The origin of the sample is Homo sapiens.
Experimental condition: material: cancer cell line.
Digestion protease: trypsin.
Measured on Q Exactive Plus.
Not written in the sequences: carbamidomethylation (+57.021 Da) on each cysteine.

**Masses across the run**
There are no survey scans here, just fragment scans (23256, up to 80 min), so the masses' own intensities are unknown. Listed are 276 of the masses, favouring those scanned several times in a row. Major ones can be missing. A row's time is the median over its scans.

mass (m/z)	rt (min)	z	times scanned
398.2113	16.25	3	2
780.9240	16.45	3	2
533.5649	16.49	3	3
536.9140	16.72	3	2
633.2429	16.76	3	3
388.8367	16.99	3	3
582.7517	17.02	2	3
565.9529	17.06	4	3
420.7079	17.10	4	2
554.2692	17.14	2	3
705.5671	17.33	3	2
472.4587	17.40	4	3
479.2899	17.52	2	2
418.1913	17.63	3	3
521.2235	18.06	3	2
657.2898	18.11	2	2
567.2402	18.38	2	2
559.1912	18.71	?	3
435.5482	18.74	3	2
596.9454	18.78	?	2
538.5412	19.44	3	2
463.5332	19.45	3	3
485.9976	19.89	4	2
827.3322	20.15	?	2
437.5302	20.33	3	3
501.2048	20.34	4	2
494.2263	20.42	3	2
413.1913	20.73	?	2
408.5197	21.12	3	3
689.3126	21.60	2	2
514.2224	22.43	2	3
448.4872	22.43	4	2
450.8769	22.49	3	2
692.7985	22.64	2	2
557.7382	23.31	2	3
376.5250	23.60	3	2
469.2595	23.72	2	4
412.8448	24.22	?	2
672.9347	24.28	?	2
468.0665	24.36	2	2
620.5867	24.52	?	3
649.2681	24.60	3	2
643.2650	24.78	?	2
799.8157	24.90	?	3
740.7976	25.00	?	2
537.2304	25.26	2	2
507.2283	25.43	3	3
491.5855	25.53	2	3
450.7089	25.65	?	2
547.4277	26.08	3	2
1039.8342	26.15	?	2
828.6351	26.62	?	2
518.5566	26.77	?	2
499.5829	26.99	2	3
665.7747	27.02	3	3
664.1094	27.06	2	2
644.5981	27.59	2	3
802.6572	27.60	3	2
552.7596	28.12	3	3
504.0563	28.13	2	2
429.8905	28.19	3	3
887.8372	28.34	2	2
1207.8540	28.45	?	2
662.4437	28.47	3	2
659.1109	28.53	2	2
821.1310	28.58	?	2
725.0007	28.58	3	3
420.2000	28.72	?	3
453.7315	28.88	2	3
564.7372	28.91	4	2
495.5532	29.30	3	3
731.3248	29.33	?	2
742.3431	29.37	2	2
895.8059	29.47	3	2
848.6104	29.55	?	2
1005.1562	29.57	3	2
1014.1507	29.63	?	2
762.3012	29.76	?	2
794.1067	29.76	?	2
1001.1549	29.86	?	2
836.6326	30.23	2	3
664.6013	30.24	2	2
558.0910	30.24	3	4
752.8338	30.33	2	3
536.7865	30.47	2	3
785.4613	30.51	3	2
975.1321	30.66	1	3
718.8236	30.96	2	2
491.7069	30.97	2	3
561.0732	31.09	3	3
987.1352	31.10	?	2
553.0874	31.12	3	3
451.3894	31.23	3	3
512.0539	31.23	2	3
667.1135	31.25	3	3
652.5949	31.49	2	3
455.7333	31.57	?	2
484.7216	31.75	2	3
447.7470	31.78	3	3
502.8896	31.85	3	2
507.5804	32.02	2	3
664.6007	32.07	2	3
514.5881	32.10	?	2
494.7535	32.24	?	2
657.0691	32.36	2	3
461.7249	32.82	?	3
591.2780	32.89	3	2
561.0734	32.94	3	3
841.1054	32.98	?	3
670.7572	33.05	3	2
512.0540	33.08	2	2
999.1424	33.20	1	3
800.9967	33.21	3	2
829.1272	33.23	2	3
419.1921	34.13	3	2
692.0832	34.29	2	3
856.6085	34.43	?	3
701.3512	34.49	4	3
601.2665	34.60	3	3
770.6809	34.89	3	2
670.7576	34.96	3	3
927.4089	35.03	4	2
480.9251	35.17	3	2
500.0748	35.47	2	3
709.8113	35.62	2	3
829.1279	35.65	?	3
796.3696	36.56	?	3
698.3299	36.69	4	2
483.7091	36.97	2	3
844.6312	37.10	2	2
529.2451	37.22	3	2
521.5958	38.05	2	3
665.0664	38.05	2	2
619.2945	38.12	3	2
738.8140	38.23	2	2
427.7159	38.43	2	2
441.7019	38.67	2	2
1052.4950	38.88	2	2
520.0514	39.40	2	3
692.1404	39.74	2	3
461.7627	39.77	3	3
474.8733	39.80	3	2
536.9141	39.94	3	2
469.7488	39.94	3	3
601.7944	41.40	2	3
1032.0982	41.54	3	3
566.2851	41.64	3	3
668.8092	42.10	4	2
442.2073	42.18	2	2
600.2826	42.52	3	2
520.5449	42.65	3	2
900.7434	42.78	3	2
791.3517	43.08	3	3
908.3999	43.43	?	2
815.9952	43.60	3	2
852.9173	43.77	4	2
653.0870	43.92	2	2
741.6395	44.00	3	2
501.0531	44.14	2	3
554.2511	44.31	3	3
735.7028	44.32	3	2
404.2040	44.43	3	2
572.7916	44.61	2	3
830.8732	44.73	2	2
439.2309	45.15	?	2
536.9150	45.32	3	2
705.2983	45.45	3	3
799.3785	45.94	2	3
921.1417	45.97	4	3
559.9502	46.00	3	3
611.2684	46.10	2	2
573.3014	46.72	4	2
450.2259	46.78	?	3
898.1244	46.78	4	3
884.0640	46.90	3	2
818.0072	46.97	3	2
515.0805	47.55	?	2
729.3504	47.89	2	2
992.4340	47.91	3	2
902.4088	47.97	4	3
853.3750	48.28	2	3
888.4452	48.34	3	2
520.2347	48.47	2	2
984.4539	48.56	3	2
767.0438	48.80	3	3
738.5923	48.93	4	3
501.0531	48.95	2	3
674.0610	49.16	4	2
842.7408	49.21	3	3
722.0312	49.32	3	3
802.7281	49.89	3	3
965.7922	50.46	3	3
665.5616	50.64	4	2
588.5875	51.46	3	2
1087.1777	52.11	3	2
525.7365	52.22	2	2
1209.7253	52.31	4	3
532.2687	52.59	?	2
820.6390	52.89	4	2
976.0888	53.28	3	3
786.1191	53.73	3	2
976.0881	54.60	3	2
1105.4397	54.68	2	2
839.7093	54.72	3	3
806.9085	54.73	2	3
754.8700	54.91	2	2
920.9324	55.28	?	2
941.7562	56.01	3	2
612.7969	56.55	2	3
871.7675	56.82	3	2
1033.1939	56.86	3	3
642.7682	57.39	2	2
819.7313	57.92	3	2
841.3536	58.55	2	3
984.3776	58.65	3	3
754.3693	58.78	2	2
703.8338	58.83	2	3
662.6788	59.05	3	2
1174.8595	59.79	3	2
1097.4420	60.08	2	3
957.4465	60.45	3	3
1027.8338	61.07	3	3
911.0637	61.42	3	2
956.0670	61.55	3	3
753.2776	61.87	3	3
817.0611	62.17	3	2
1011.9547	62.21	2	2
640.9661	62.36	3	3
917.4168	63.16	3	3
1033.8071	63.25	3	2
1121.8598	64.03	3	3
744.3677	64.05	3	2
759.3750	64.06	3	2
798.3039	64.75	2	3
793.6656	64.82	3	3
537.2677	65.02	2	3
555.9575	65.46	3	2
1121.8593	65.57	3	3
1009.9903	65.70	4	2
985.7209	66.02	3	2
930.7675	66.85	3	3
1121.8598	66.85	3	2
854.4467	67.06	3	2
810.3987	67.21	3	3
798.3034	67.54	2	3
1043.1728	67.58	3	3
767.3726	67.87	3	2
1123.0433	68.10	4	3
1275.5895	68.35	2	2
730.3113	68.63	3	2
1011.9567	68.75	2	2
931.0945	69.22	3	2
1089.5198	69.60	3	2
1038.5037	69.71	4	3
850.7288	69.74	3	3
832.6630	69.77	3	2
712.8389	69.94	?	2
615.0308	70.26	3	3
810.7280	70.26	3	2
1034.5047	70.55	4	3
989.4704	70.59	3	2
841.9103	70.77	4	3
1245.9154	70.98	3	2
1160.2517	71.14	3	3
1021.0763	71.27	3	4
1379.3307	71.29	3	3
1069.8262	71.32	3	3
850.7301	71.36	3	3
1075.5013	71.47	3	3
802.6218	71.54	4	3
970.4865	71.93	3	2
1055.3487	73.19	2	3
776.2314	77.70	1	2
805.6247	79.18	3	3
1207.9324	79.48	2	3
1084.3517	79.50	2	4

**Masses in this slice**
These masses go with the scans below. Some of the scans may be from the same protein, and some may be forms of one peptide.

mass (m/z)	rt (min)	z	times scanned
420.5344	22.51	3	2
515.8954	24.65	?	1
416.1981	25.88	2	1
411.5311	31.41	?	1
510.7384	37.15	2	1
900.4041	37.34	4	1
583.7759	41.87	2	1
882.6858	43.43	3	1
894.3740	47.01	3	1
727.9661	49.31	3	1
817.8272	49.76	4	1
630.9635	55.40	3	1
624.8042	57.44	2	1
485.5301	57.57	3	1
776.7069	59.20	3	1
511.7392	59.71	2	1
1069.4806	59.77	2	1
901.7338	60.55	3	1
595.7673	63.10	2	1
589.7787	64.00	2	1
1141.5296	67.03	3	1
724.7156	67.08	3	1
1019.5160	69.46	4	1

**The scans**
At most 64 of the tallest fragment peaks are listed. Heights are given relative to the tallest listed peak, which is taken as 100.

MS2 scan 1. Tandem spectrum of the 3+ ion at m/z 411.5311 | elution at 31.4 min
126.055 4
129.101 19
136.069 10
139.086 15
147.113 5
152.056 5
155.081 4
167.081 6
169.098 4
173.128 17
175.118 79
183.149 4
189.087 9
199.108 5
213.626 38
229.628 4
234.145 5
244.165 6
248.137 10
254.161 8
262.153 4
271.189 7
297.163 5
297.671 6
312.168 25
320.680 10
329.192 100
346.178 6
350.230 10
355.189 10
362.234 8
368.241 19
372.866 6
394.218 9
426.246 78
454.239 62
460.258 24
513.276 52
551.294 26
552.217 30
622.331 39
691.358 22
Suggested sequence: S[Phospho]LRDPASPPGR (prob. 99%)
Fragment ions: 155.081 int PG, 169.098 int PA, 175.118 y1, 213.626 y4^2, 248.137 y5-H2O^2, 312.168 y3-NH3, 329.192 y3, 355.189 b7-H3PO4^2, 426.246 y4, 454.239 b4-H3PO4, 513.276 y5, 551.294 b5-H3PO4, 552.217 b4, 622.331 b6-H3PO4

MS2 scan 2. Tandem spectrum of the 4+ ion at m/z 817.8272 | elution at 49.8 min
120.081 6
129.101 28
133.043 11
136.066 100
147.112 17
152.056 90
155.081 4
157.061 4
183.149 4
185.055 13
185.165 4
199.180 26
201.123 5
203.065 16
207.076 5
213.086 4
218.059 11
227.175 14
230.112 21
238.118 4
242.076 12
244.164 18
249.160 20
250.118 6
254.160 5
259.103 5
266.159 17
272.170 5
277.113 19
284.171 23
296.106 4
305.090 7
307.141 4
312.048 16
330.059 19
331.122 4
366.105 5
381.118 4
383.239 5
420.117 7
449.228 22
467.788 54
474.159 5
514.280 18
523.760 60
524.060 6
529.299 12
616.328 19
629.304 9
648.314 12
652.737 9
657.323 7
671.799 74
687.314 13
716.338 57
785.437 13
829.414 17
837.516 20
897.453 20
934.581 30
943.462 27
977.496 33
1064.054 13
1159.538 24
Suggested sequence: DSGCY[Phospho]ISSGNSDN[Deamidated]GKEDLESENLSDMVHK (prob. 70%) or DSGCY[Phospho]ISSGN[Deamidated]SDNGKEDLESENLSDMVHK (prob. 15%)
Fragment ions (first sequence): 129.101 y1-H2O, 133.043 imm. C(cam), 147.112 y1, 185.055 b2-H2O, 203.065 b2, 242.076 b3-H2O, 259.103 int SGN, 266.159 y2-H2O, 284.171 y2, 305.090 int SGC, 331.122 int SEN, 383.239 y3, 420.117 b4, 514.280 y4, 629.304 y5, 716.338 y6, 829.414 y7, 943.462 y8, 1159.538 y10

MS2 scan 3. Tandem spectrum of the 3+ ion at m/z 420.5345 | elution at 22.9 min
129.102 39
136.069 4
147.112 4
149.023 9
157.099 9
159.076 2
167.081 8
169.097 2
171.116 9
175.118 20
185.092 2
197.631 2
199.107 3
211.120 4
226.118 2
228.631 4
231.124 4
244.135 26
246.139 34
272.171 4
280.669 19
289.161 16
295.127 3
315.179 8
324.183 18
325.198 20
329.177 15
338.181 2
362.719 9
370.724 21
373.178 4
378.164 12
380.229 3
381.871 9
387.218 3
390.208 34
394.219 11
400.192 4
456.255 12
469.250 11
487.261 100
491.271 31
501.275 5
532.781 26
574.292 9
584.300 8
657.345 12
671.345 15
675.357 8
Suggested sequence: PARPS[Phospho]PSPTGGR (prob. 99%)
Fragment ions: 159.076 int TG, 167.081 int PS-H2O, 169.097 b2, 175.118 y1, 185.092 int PS, 199.107 int PT, 244.135 y5^2, 246.139 b5-H3PO4^2, 289.161 y3, 295.127 b5^2, 325.198 b3, 338.181 b7-H3PO4^2, 373.178 y4-NH3, 378.164 b7-H2O^2, 390.208 y4, 469.250 y5-H2O, 487.261 y5, 491.271 b5-H3PO4, 532.781 y11-H3PO4^2, 574.292 y6, 671.345 y7, 675.357 b7-H3PO4

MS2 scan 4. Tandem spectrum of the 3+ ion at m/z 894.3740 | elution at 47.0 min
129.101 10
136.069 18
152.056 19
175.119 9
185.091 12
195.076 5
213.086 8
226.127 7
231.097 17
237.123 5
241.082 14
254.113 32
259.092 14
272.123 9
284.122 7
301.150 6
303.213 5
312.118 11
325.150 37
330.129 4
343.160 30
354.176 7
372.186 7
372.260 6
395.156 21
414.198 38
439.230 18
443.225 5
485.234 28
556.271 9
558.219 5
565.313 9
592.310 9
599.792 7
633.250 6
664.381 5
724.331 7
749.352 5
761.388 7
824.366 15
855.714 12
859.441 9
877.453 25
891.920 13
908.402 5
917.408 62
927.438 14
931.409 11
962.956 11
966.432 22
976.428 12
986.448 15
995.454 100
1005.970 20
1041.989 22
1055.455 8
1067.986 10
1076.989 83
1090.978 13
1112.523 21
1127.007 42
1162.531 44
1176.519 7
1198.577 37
Suggested sequence: EEATYGVWAERDS[Phospho]DDERPSFGGK (prob. 90%)
Fragment ions: 129.101 y1-H2O, 231.097 a2, 241.082 b2-H2O, 259.092 b2, 312.118 b3-H2O, 330.129 b3, 439.230 y8^2, 592.310 y6, 633.250 b6-H2O, 724.331 y13-H3PO4^2, 824.366 y15-H3PO4^2, 859.441 y8-H2O, 877.453 y8, 917.408 y16-H3PO4^2, 995.454 y18-H3PO4^2, 1076.989 y19-H3PO4^2

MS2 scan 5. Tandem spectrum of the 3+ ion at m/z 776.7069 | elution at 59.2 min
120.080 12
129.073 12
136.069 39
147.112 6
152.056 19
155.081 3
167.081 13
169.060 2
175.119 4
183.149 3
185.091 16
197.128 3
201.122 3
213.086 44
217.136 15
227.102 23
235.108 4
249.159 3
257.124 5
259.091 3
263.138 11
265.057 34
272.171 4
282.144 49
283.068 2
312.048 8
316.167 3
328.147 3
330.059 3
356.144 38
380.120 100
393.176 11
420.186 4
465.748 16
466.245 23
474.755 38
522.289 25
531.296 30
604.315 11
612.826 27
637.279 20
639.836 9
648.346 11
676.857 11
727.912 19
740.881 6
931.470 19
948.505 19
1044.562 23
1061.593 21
Suggested sequence: QFLHHTLALYAGQLPEEPS[Phospho]P (prob. 90%)
Fragment ions: 120.080 imm. F, 185.091 y2-H3PO4, 227.102 int PE, 235.108 int YA, 257.124 int AGQ, 259.091 int EE, 265.057 y2-H2O, 282.144 y3-H3PO4, 283.068 y2, 356.144 int PEE, 380.120 y3, 420.186 int YAGQ, 465.748 b8-H2O^2, 466.245 b8-NH3^2, 474.755 b8^2, 522.289 b9-H2O^2, 531.296 b9^2, 604.315 b10-NH3^2, 612.826 b10^2, 637.279 y6-H3PO4, 639.836 b11-NH3^2, 648.346 b11^2, 676.857 b12^2, 740.881 b13^2, 931.470 b8-NH3, 948.505 b8, 1044.562 b9-NH3, 1061.593 b9

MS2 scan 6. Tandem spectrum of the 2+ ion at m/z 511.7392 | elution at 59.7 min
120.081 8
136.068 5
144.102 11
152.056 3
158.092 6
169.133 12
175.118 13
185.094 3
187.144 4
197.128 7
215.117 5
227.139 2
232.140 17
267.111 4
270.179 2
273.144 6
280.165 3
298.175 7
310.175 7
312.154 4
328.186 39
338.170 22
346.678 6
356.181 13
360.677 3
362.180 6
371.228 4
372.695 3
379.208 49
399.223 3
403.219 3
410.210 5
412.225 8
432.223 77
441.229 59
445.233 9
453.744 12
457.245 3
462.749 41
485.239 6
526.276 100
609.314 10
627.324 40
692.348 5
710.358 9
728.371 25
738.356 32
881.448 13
Suggested sequence: T[Phospho]LTTFFGR (prob. 99%)
Fragment ions: 120.081 imm. F, 158.092 y1-NH3, 175.118 y1, 197.128 b2-H3PO4, 232.140 y2, 267.111 a2, 298.175 b3-H3PO4, 362.180 y3-NH3, 379.208 y3, 399.223 b4-H3PO4, 412.225 y7-H2O^2, 462.749 prec-H3PO4^2, 526.276 y4, 609.314 y5-H2O, 627.324 y5, 710.358 y6-H2O, 728.371 y6

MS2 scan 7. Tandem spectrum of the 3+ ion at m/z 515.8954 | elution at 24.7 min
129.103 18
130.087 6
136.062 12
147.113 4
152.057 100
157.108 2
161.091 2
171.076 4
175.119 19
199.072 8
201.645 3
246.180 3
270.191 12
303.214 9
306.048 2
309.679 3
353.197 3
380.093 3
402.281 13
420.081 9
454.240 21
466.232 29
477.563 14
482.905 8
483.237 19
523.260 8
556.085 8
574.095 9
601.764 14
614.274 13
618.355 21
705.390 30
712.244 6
Suggested sequence: RLS[Phospho]DCESTDVKR (prob. 99%)
Fragment ions: 157.108 y1-H2O, 175.119 y1, 201.645 y3^2, 270.191 b2, 303.214 y2, 309.679 y5^2, 353.197 y6^2, 402.281 y3, 454.240 b4-H3PO4, 483.237 prec-H3PO4^3, 614.274 b5-H3PO4, 618.355 y5, 705.390 y6, 712.244 b5

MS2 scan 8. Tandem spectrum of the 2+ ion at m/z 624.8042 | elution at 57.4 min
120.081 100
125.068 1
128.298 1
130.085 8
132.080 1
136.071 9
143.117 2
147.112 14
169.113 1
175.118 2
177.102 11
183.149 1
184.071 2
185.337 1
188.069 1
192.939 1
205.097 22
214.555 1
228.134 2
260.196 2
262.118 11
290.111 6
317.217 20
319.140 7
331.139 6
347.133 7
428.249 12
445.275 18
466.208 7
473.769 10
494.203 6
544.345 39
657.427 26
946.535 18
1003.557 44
Suggested sequence: FGGS[Phospho]YIVQGLK (prob. 99%)
Fragment ions: 120.081 imm. F, 130.085 y1-NH3, 147.112 y1, 177.102 a2, 205.097 b2, 228.134 int VQ, 260.196 y2, 262.118 b3, 317.217 y3, 331.139 b4-H3PO4, 428.249 y4-NH3, 445.275 y4, 473.769 y9-H3PO4^2, 494.203 b5-H3PO4, 544.345 y5, 657.427 y6, 946.535 y9-H3PO4, 1003.557 y10-H3PO4

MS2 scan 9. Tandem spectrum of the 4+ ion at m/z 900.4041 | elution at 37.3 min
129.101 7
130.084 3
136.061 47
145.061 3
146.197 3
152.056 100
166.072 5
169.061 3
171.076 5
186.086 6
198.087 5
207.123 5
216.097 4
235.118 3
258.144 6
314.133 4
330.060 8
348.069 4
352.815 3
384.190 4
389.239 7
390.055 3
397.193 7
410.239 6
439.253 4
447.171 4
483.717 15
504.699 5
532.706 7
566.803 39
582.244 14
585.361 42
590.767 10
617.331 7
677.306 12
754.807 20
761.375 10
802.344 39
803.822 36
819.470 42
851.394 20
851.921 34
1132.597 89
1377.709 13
Suggested sequence: NRGS[Phospho]GFGHNGVDGN[Deamidated]GVGQSQAGSGSTPSEPHPVLEK (prob. 90%)
Fragment ions: 129.101 y1-H2O, 130.084 y1-NH3, 145.061 int GS, 186.086 int GQ, 198.087 int QS-H2O, 207.123 int PH-CO, 216.097 int QS, 235.118 int PH, 258.144 y2-H2O, 314.133 int PSE, 389.239 y3, 397.193 b4-H3PO4, 410.239 y7^2, 439.253 int PVLE, 447.171 b8^2, 483.717 b10-H3PO4^2, 532.706 b10^2, 566.803 y10^2, 582.244 b11^2, 585.361 y5, 590.767 b12-H3PO4^2, 617.331 y11^2, 761.375 y15^2, 803.822 b16^2, 819.470 y7, 851.921 y17-H2O^2, 1132.597 y10, 1377.709 y13

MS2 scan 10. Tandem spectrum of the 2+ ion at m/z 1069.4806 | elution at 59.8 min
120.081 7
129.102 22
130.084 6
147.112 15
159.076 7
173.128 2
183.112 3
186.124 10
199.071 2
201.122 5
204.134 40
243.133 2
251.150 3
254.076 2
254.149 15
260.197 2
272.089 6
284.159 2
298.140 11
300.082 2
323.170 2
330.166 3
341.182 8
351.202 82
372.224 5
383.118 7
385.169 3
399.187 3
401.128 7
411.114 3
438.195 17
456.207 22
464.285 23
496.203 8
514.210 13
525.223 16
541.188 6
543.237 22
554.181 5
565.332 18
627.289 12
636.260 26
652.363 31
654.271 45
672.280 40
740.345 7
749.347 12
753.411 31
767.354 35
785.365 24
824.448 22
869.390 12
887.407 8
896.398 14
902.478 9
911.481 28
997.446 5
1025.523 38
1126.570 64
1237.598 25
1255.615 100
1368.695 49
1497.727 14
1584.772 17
Suggested sequence: GTLS[Phospho]DSEIETNSATSTIFGK (prob. 95%)
Fragment ions: 120.081 imm. F, 129.102 y1-H2O, 130.084 y1-NH3, 147.112 y1, 159.076 b2, 186.124 y2-H2O, 204.134 y2, 243.133 int EI, 254.149 b3-H2O, 330.166 int SEI, 341.182 b4-H3PO4, 351.202 y3, 456.207 b5-H3PO4, 464.285 y4, 543.237 b6-H3PO4, 554.181 b5, 565.332 y5, 652.363 y6, 672.280 b7-H3PO4, 753.411 y7, 785.365 b8-H3PO4, 824.448 y8, 911.481 y9, 1025.523 y10, 1126.570 y11, 1237.598 y12-H2O, 1255.615 y12, 1368.695 y13, 1497.727 y14, 1584.772 y15

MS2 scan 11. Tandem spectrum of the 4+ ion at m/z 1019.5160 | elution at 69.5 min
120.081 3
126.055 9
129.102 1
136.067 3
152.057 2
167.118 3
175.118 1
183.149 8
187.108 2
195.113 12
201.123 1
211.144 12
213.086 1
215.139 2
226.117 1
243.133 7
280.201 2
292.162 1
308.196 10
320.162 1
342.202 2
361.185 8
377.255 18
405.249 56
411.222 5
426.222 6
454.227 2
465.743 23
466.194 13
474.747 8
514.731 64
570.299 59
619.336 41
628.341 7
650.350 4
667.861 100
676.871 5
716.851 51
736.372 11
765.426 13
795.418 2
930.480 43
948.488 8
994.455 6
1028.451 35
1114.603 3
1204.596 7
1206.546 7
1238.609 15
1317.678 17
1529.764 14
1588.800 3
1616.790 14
Suggested sequence: LEVSVDGLTLSPDPEERPGAEGAPLLPPPLPPPS[Phospho]PPGSGR (prob. 90%)
Fragment ions: 167.118 int PP-CO, 175.118 y1, 183.149 int PL-CO, 187.108 int VS, 195.113 int PP, 201.123 int LS, 211.144 int PL, 213.086 int PD, 215.139 a2, 226.117 int PGA, 243.133 b2, 292.162 int PPP, 308.196 int LPP, 320.162 y7-H3PO4^2, 342.202 b3, 405.249 int LPPP, 411.222 b4-H2O, 465.743 y10-H3PO4^2, 514.731 y10^2, 570.299 y6, 619.336 y13-H3PO4^2, 667.861 y14-H3PO4^2, 716.851 y14^2, 736.372 y8-H3PO4, 795.418 b8-H2O, 930.480 y10-H3PO4, 1028.451 y10, 1114.603 b11

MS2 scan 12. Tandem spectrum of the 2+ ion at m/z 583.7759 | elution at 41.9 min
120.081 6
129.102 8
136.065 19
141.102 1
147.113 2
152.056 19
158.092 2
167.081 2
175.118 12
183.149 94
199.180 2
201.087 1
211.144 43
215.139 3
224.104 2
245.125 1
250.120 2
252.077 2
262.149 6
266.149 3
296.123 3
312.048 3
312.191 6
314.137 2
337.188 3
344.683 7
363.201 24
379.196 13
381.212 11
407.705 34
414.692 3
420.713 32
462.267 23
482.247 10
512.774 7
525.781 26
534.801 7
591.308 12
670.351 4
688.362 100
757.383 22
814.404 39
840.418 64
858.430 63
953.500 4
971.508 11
Suggested sequence: no reliable match

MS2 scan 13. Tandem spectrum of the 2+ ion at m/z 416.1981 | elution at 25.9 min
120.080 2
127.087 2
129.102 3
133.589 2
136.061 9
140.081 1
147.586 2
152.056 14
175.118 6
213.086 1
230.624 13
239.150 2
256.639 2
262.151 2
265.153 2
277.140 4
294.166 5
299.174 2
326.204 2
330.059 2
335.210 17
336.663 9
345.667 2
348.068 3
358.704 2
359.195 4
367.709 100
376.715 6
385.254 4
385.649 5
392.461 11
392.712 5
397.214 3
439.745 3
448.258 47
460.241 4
Suggested sequence: unknown

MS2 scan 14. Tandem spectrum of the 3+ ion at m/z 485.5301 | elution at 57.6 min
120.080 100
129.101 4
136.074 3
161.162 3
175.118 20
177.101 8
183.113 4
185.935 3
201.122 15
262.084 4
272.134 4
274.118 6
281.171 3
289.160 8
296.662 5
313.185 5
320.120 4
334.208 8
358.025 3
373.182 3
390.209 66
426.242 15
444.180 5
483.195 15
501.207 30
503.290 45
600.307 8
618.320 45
Suggested sequence: TCS[Phospho]FGGFDLTNR (prob. 95%)
Fragment ions: 120.080 imm. F, 175.118 y1, 262.084 b2, 272.134 y2-NH3, 289.160 y2, 320.120 int GFD, 373.182 y3-NH3, 390.209 y3, 503.290 y4, 600.307 y5-H2O, 618.320 y5

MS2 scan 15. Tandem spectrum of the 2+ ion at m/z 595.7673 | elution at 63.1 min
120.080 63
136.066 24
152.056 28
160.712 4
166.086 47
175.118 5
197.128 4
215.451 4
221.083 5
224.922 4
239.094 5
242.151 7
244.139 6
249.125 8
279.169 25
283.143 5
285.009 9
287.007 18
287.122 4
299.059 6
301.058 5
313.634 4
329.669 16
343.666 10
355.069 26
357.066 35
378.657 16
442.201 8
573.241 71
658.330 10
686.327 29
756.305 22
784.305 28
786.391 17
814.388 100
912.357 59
Suggested sequence: SRES[Phospho]MIQLF (prob. 90%) or S[Phospho]RESMIQLF (prob. 10%)
The peaks do not settle the modification site.
Fragment ions (first sequence): 120.080 imm. F, 166.086 y1, 242.151 int IQ, 244.139 b2, 279.169 y2, 287.122 b5-H3PO4^2, 343.666 b6-H3PO4^2, 442.201 b4-H3PO4, 573.241 b5-H3PO4, 686.327 b6-H3PO4, 756.305 a6, 784.305 b6, 814.388 b7-H3PO4, 912.357 b7

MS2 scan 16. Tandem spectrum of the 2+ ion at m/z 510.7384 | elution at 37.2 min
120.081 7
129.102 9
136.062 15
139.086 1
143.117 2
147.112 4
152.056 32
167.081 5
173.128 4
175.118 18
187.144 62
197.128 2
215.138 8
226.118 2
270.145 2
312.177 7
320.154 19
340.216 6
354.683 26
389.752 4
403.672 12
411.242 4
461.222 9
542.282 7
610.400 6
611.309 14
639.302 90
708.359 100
Suggested sequence: TLPS[Phospho]MVHR (prob. 99%)
Fragment ions: 175.118 y1, 187.144 a2, 197.128 b2-H2O, 215.138 b2, 312.177 y2, 354.683 y6-H3PO4^2, 403.672 y6^2, 411.242 y3, 542.282 y4, 611.309 y5-H3PO4, 708.359 y6-H3PO4

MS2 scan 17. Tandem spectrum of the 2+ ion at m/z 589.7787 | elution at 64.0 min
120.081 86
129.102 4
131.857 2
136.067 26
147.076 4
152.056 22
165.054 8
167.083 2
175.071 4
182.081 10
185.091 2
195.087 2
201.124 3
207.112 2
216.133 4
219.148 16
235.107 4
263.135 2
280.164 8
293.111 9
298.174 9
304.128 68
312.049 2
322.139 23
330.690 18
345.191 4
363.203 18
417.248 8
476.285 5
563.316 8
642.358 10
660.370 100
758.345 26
Suggested sequence: SSFVPSLFS[Phospho]K (prob. 98%)
Fragment ions: 120.081 imm. F, 129.102 y1-H2O, 147.076 a2, 167.083 int PS-H2O, 175.071 b2, 185.091 int PS, 201.124 int SL, 207.112 int SF-CO, 216.133 y2-H3PO4, 235.107 int SF, 280.164 int PSL-H2O, 298.174 int PSL, 304.128 b3-H2O, 322.139 b3, 330.690 y6-H3PO4^2, 363.203 y3-H3PO4, 476.285 y4-H3PO4, 563.316 y5-H3PO4, 660.370 y6-H3PO4, 758.345 y6

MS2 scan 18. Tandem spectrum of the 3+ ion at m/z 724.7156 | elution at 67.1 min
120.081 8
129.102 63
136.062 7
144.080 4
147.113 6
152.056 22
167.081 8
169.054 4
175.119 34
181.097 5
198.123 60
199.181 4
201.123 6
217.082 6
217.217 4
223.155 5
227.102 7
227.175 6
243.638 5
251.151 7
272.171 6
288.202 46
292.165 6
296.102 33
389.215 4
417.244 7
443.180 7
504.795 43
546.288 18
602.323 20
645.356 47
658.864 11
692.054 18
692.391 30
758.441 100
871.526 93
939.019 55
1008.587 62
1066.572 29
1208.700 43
Suggested sequence: KS[Phospho]PESEILSLHLLVEELR (prob. 98%)
Fragment ions: 175.119 y1, 198.123 b2-H3PO4, 199.181 int IL-CO, 201.123 int LS, 217.082 int ES, 223.155 int LH-CO, 227.102 int PE, 227.175 int IL, 251.151 int LH, 288.202 y2, 296.102 b2, 417.244 y3, 443.180 int PESE, 504.795 y8^2, 546.288 y4, 602.323 b11-H3PO4^2, 645.356 y5, 658.864 b12-H3PO4^2, 692.054 prec-H3PO4^3, 692.391 prec-H3PO4^3+i, 758.441 y6, 871.526 y7, 939.019 y16^2, 1008.587 y8, 1066.572 b10-H3PO4, 1208.700 y10

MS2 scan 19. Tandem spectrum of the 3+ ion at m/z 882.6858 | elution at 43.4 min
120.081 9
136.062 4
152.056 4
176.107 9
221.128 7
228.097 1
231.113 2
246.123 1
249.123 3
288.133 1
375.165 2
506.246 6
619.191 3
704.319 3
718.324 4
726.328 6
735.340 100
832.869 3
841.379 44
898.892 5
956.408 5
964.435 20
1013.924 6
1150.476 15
Suggested sequence: FTGS[Phospho]FDDDPDPHRDPYGEEVDR (prob. 90%)
Fragment ions: 120.081 imm. F, 221.128 a2, 231.113 b2-H2O, 249.123 b2, 288.133 b3-H2O, 375.165 b4-H3PO4, 506.246 int DPHR, 704.319 y6, 718.324 int PDPHRD, 726.328 y12-H2O^2, 735.340 y12^2, 832.869 y14-NH3^2, 841.379 y14^2, 898.892 y15^2, 956.408 y16^2, 964.435 y8, 1013.924 y17^2, 1150.476 y20-H3PO4^2

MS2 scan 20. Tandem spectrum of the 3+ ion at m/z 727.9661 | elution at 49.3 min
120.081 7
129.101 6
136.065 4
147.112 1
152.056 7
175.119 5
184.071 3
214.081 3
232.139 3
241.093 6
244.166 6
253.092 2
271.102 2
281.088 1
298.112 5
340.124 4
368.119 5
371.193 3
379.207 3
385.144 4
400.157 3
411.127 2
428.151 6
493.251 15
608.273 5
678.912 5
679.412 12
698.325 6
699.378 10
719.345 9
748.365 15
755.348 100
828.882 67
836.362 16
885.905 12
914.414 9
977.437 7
Suggested sequence: no confident match

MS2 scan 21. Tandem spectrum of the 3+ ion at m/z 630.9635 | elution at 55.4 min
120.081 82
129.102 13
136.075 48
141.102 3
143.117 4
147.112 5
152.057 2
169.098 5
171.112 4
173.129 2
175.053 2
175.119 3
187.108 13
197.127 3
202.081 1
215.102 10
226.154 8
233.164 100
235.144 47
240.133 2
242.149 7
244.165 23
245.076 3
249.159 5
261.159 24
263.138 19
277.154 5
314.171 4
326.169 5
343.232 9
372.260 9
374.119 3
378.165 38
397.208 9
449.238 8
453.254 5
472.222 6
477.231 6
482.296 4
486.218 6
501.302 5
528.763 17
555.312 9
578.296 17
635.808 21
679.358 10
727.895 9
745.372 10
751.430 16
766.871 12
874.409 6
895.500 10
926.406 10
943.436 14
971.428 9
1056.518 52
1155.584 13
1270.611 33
Suggested sequence: FIYVDVLS[Phospho]EDEEKPK (prob. 99%)
Fragment ions: 120.081 imm. F, 129.102 y1-H2O, 136.075 imm. Y, 147.112 y1, 187.108 int VD-CO, 215.102 int VD, 226.154 y2-H2O, 233.164 a2, 235.144 int YV-CO, 242.149 y4-H2O^2, 244.165 y2, 245.076 int ED, 249.159 int IY-CO, 261.159 b2, 263.138 int YV, 277.154 int IY, 314.171 int VDV, 372.260 y3, 374.119 int EDE, 378.165 int YVD, 472.222 y8-H3PO4^2, 477.231 int YVDV, 501.302 y4, 528.763 y9-H3PO4^2, 578.296 y10-H3PO4^2, 635.808 y11-H3PO4^2, 745.372 y6, 766.871 y13-H3PO4^2, 874.409 y7, 943.436 y8-H3PO4, 1056.518 y9-H3PO4, 1155.584 y10-H3PO4, 1270.611 y11-H3PO4

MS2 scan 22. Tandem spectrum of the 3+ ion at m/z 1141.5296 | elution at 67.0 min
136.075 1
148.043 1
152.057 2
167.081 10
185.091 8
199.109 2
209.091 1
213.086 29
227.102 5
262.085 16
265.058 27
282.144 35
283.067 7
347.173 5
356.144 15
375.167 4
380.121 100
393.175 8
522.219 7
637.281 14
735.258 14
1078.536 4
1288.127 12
Compared with scan 5, this peptide measures about 1094.47 Da heavier. Recurring here: scan 5's y2 and y3. Shifted by that mass, divided by the ion's charge: scan 5's b9^2 to 1078.536 (b19^2 here), b13^2 to 1288.127 (b23^2 here).
Suggested sequence: GGM[Oxidation]IQTAEQYQFLHHTLALYAGQLPEEPS[Phospho]P (prob. 60%)
Fragment ions: 136.075 imm. Y, 185.091 y2-H3PO4, 199.109 int PE-CO, 209.091 int PE-H2O, 227.102 int PE, 262.085 b3, 265.058 y2-H2O, 282.144 y3-H3PO4, 283.067 y2, 347.173 a4, 356.144 int PEE, 375.167 b4, 380.121 y3, 637.281 y6-H3PO4, 735.258 y6, 1078.536 b19^2, 1288.127 b23^2

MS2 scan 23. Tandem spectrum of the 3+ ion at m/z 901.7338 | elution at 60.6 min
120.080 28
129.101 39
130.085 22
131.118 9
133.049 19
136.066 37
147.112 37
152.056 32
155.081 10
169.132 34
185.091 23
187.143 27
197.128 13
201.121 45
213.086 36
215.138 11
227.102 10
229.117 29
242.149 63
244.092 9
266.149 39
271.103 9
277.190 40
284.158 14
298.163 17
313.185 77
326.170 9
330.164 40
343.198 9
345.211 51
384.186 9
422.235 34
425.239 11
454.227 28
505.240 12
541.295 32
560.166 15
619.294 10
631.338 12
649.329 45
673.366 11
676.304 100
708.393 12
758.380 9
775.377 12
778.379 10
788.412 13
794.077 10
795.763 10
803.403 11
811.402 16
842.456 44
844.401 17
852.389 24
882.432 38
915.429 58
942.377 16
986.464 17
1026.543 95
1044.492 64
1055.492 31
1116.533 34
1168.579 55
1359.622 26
Suggested sequence: IQALQTACPDLQLS[Phospho]AAS[Phospho]VGNCPTK (prob. 90%)
Fragment ions: 129.101 y1-H2O, 130.085 y1-NH3, 147.112 y1, 242.149 b2, 313.185 b3, 326.170 int PDL, 343.198 int LQT, 345.211 y3, 454.227 int PDLQ, 505.240 y4, 676.304 y6, 775.377 y7, 844.401 y8-H3PO4, 915.429 y9-H3PO4, 942.377 y8, 986.464 y10-H3PO4

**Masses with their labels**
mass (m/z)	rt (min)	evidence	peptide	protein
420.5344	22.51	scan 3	PARPS[Phospho]PSPTGGR	CCDC61
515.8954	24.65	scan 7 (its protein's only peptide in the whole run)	RLS[Phospho]DCESTDVKR	SETX (rests on one peptide)
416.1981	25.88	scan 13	unknown	-
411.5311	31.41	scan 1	S[Phospho]LRDPASPPGR	DENND4B
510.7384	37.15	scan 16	TLPS[Phospho]MVHR	ARFGAP1
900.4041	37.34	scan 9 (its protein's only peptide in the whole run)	NRGS[Phospho]GFGHNGVDGN[Deamidated]GVGQSQAGSGSTPSEPHPVLEK	YTHDF2 (rests on one peptide)
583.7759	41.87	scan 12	unknown	-
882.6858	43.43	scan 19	FTGS[Phospho]FDDDPDPHRDPYGEEVDR	SEC16A
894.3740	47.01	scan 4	EEATYGVWAERDS[Phospho]DDERPSFGGK	TFIP11
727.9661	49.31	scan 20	unknown	-
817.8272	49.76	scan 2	DSGCY[Phospho]ISSGNSDN[Deamidated]GKEDLESENLSDMVHK (uncertain)	SAMSN1
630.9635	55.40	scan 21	FIYVDVLS[Phospho]EDEEKPK	SASH1
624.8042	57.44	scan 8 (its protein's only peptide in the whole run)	FGGS[Phospho]YIVQGLK	TIMELESS (rests on one peptide)
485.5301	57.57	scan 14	TCS[Phospho]FGGFDLTNR	SASH1
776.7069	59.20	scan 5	QFLHHTLALYAGQLPEEPS[Phospho]P	PTPN7
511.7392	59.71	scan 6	T[Phospho]LTTFFGR	SPN
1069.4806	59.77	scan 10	GTLS[Phospho]DSEIETNSATSTIFGK	MADD
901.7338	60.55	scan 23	IQALQTACPDLQLS[Phospho]AAS[Phospho]VGNCPTK	PCM1
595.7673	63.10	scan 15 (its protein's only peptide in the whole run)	SRES[Phospho]MIQLF (site uncertain)	ADSS2 (or a close relative) (rests on one peptide)
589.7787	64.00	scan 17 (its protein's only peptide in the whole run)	SSFVPSLFS[Phospho]K	CASP7 (rests on one peptide)
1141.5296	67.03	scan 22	GGM[Oxidation]IQTAEQYQFLHHTLALYAGQLPEEPS[Phospho]P (uncertain)	PTPN7, if the peptide is right
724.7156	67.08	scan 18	KS[Phospho]PESEILSLHLLVEELR	MACF1
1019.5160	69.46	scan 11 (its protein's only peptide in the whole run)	LEVSVDGLTLSPDPEERPGAEGAPLLPPPLPPPS[Phospho]PPGSGR	ACBD3 (rests on one peptide)

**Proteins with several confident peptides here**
- Scans 14 and 21: 2 peptides of SAM and SH3 domain-containing protein 1 (SASH1, O94885). These scans cover residues 405-416 and 607-621 of its 1247 residues.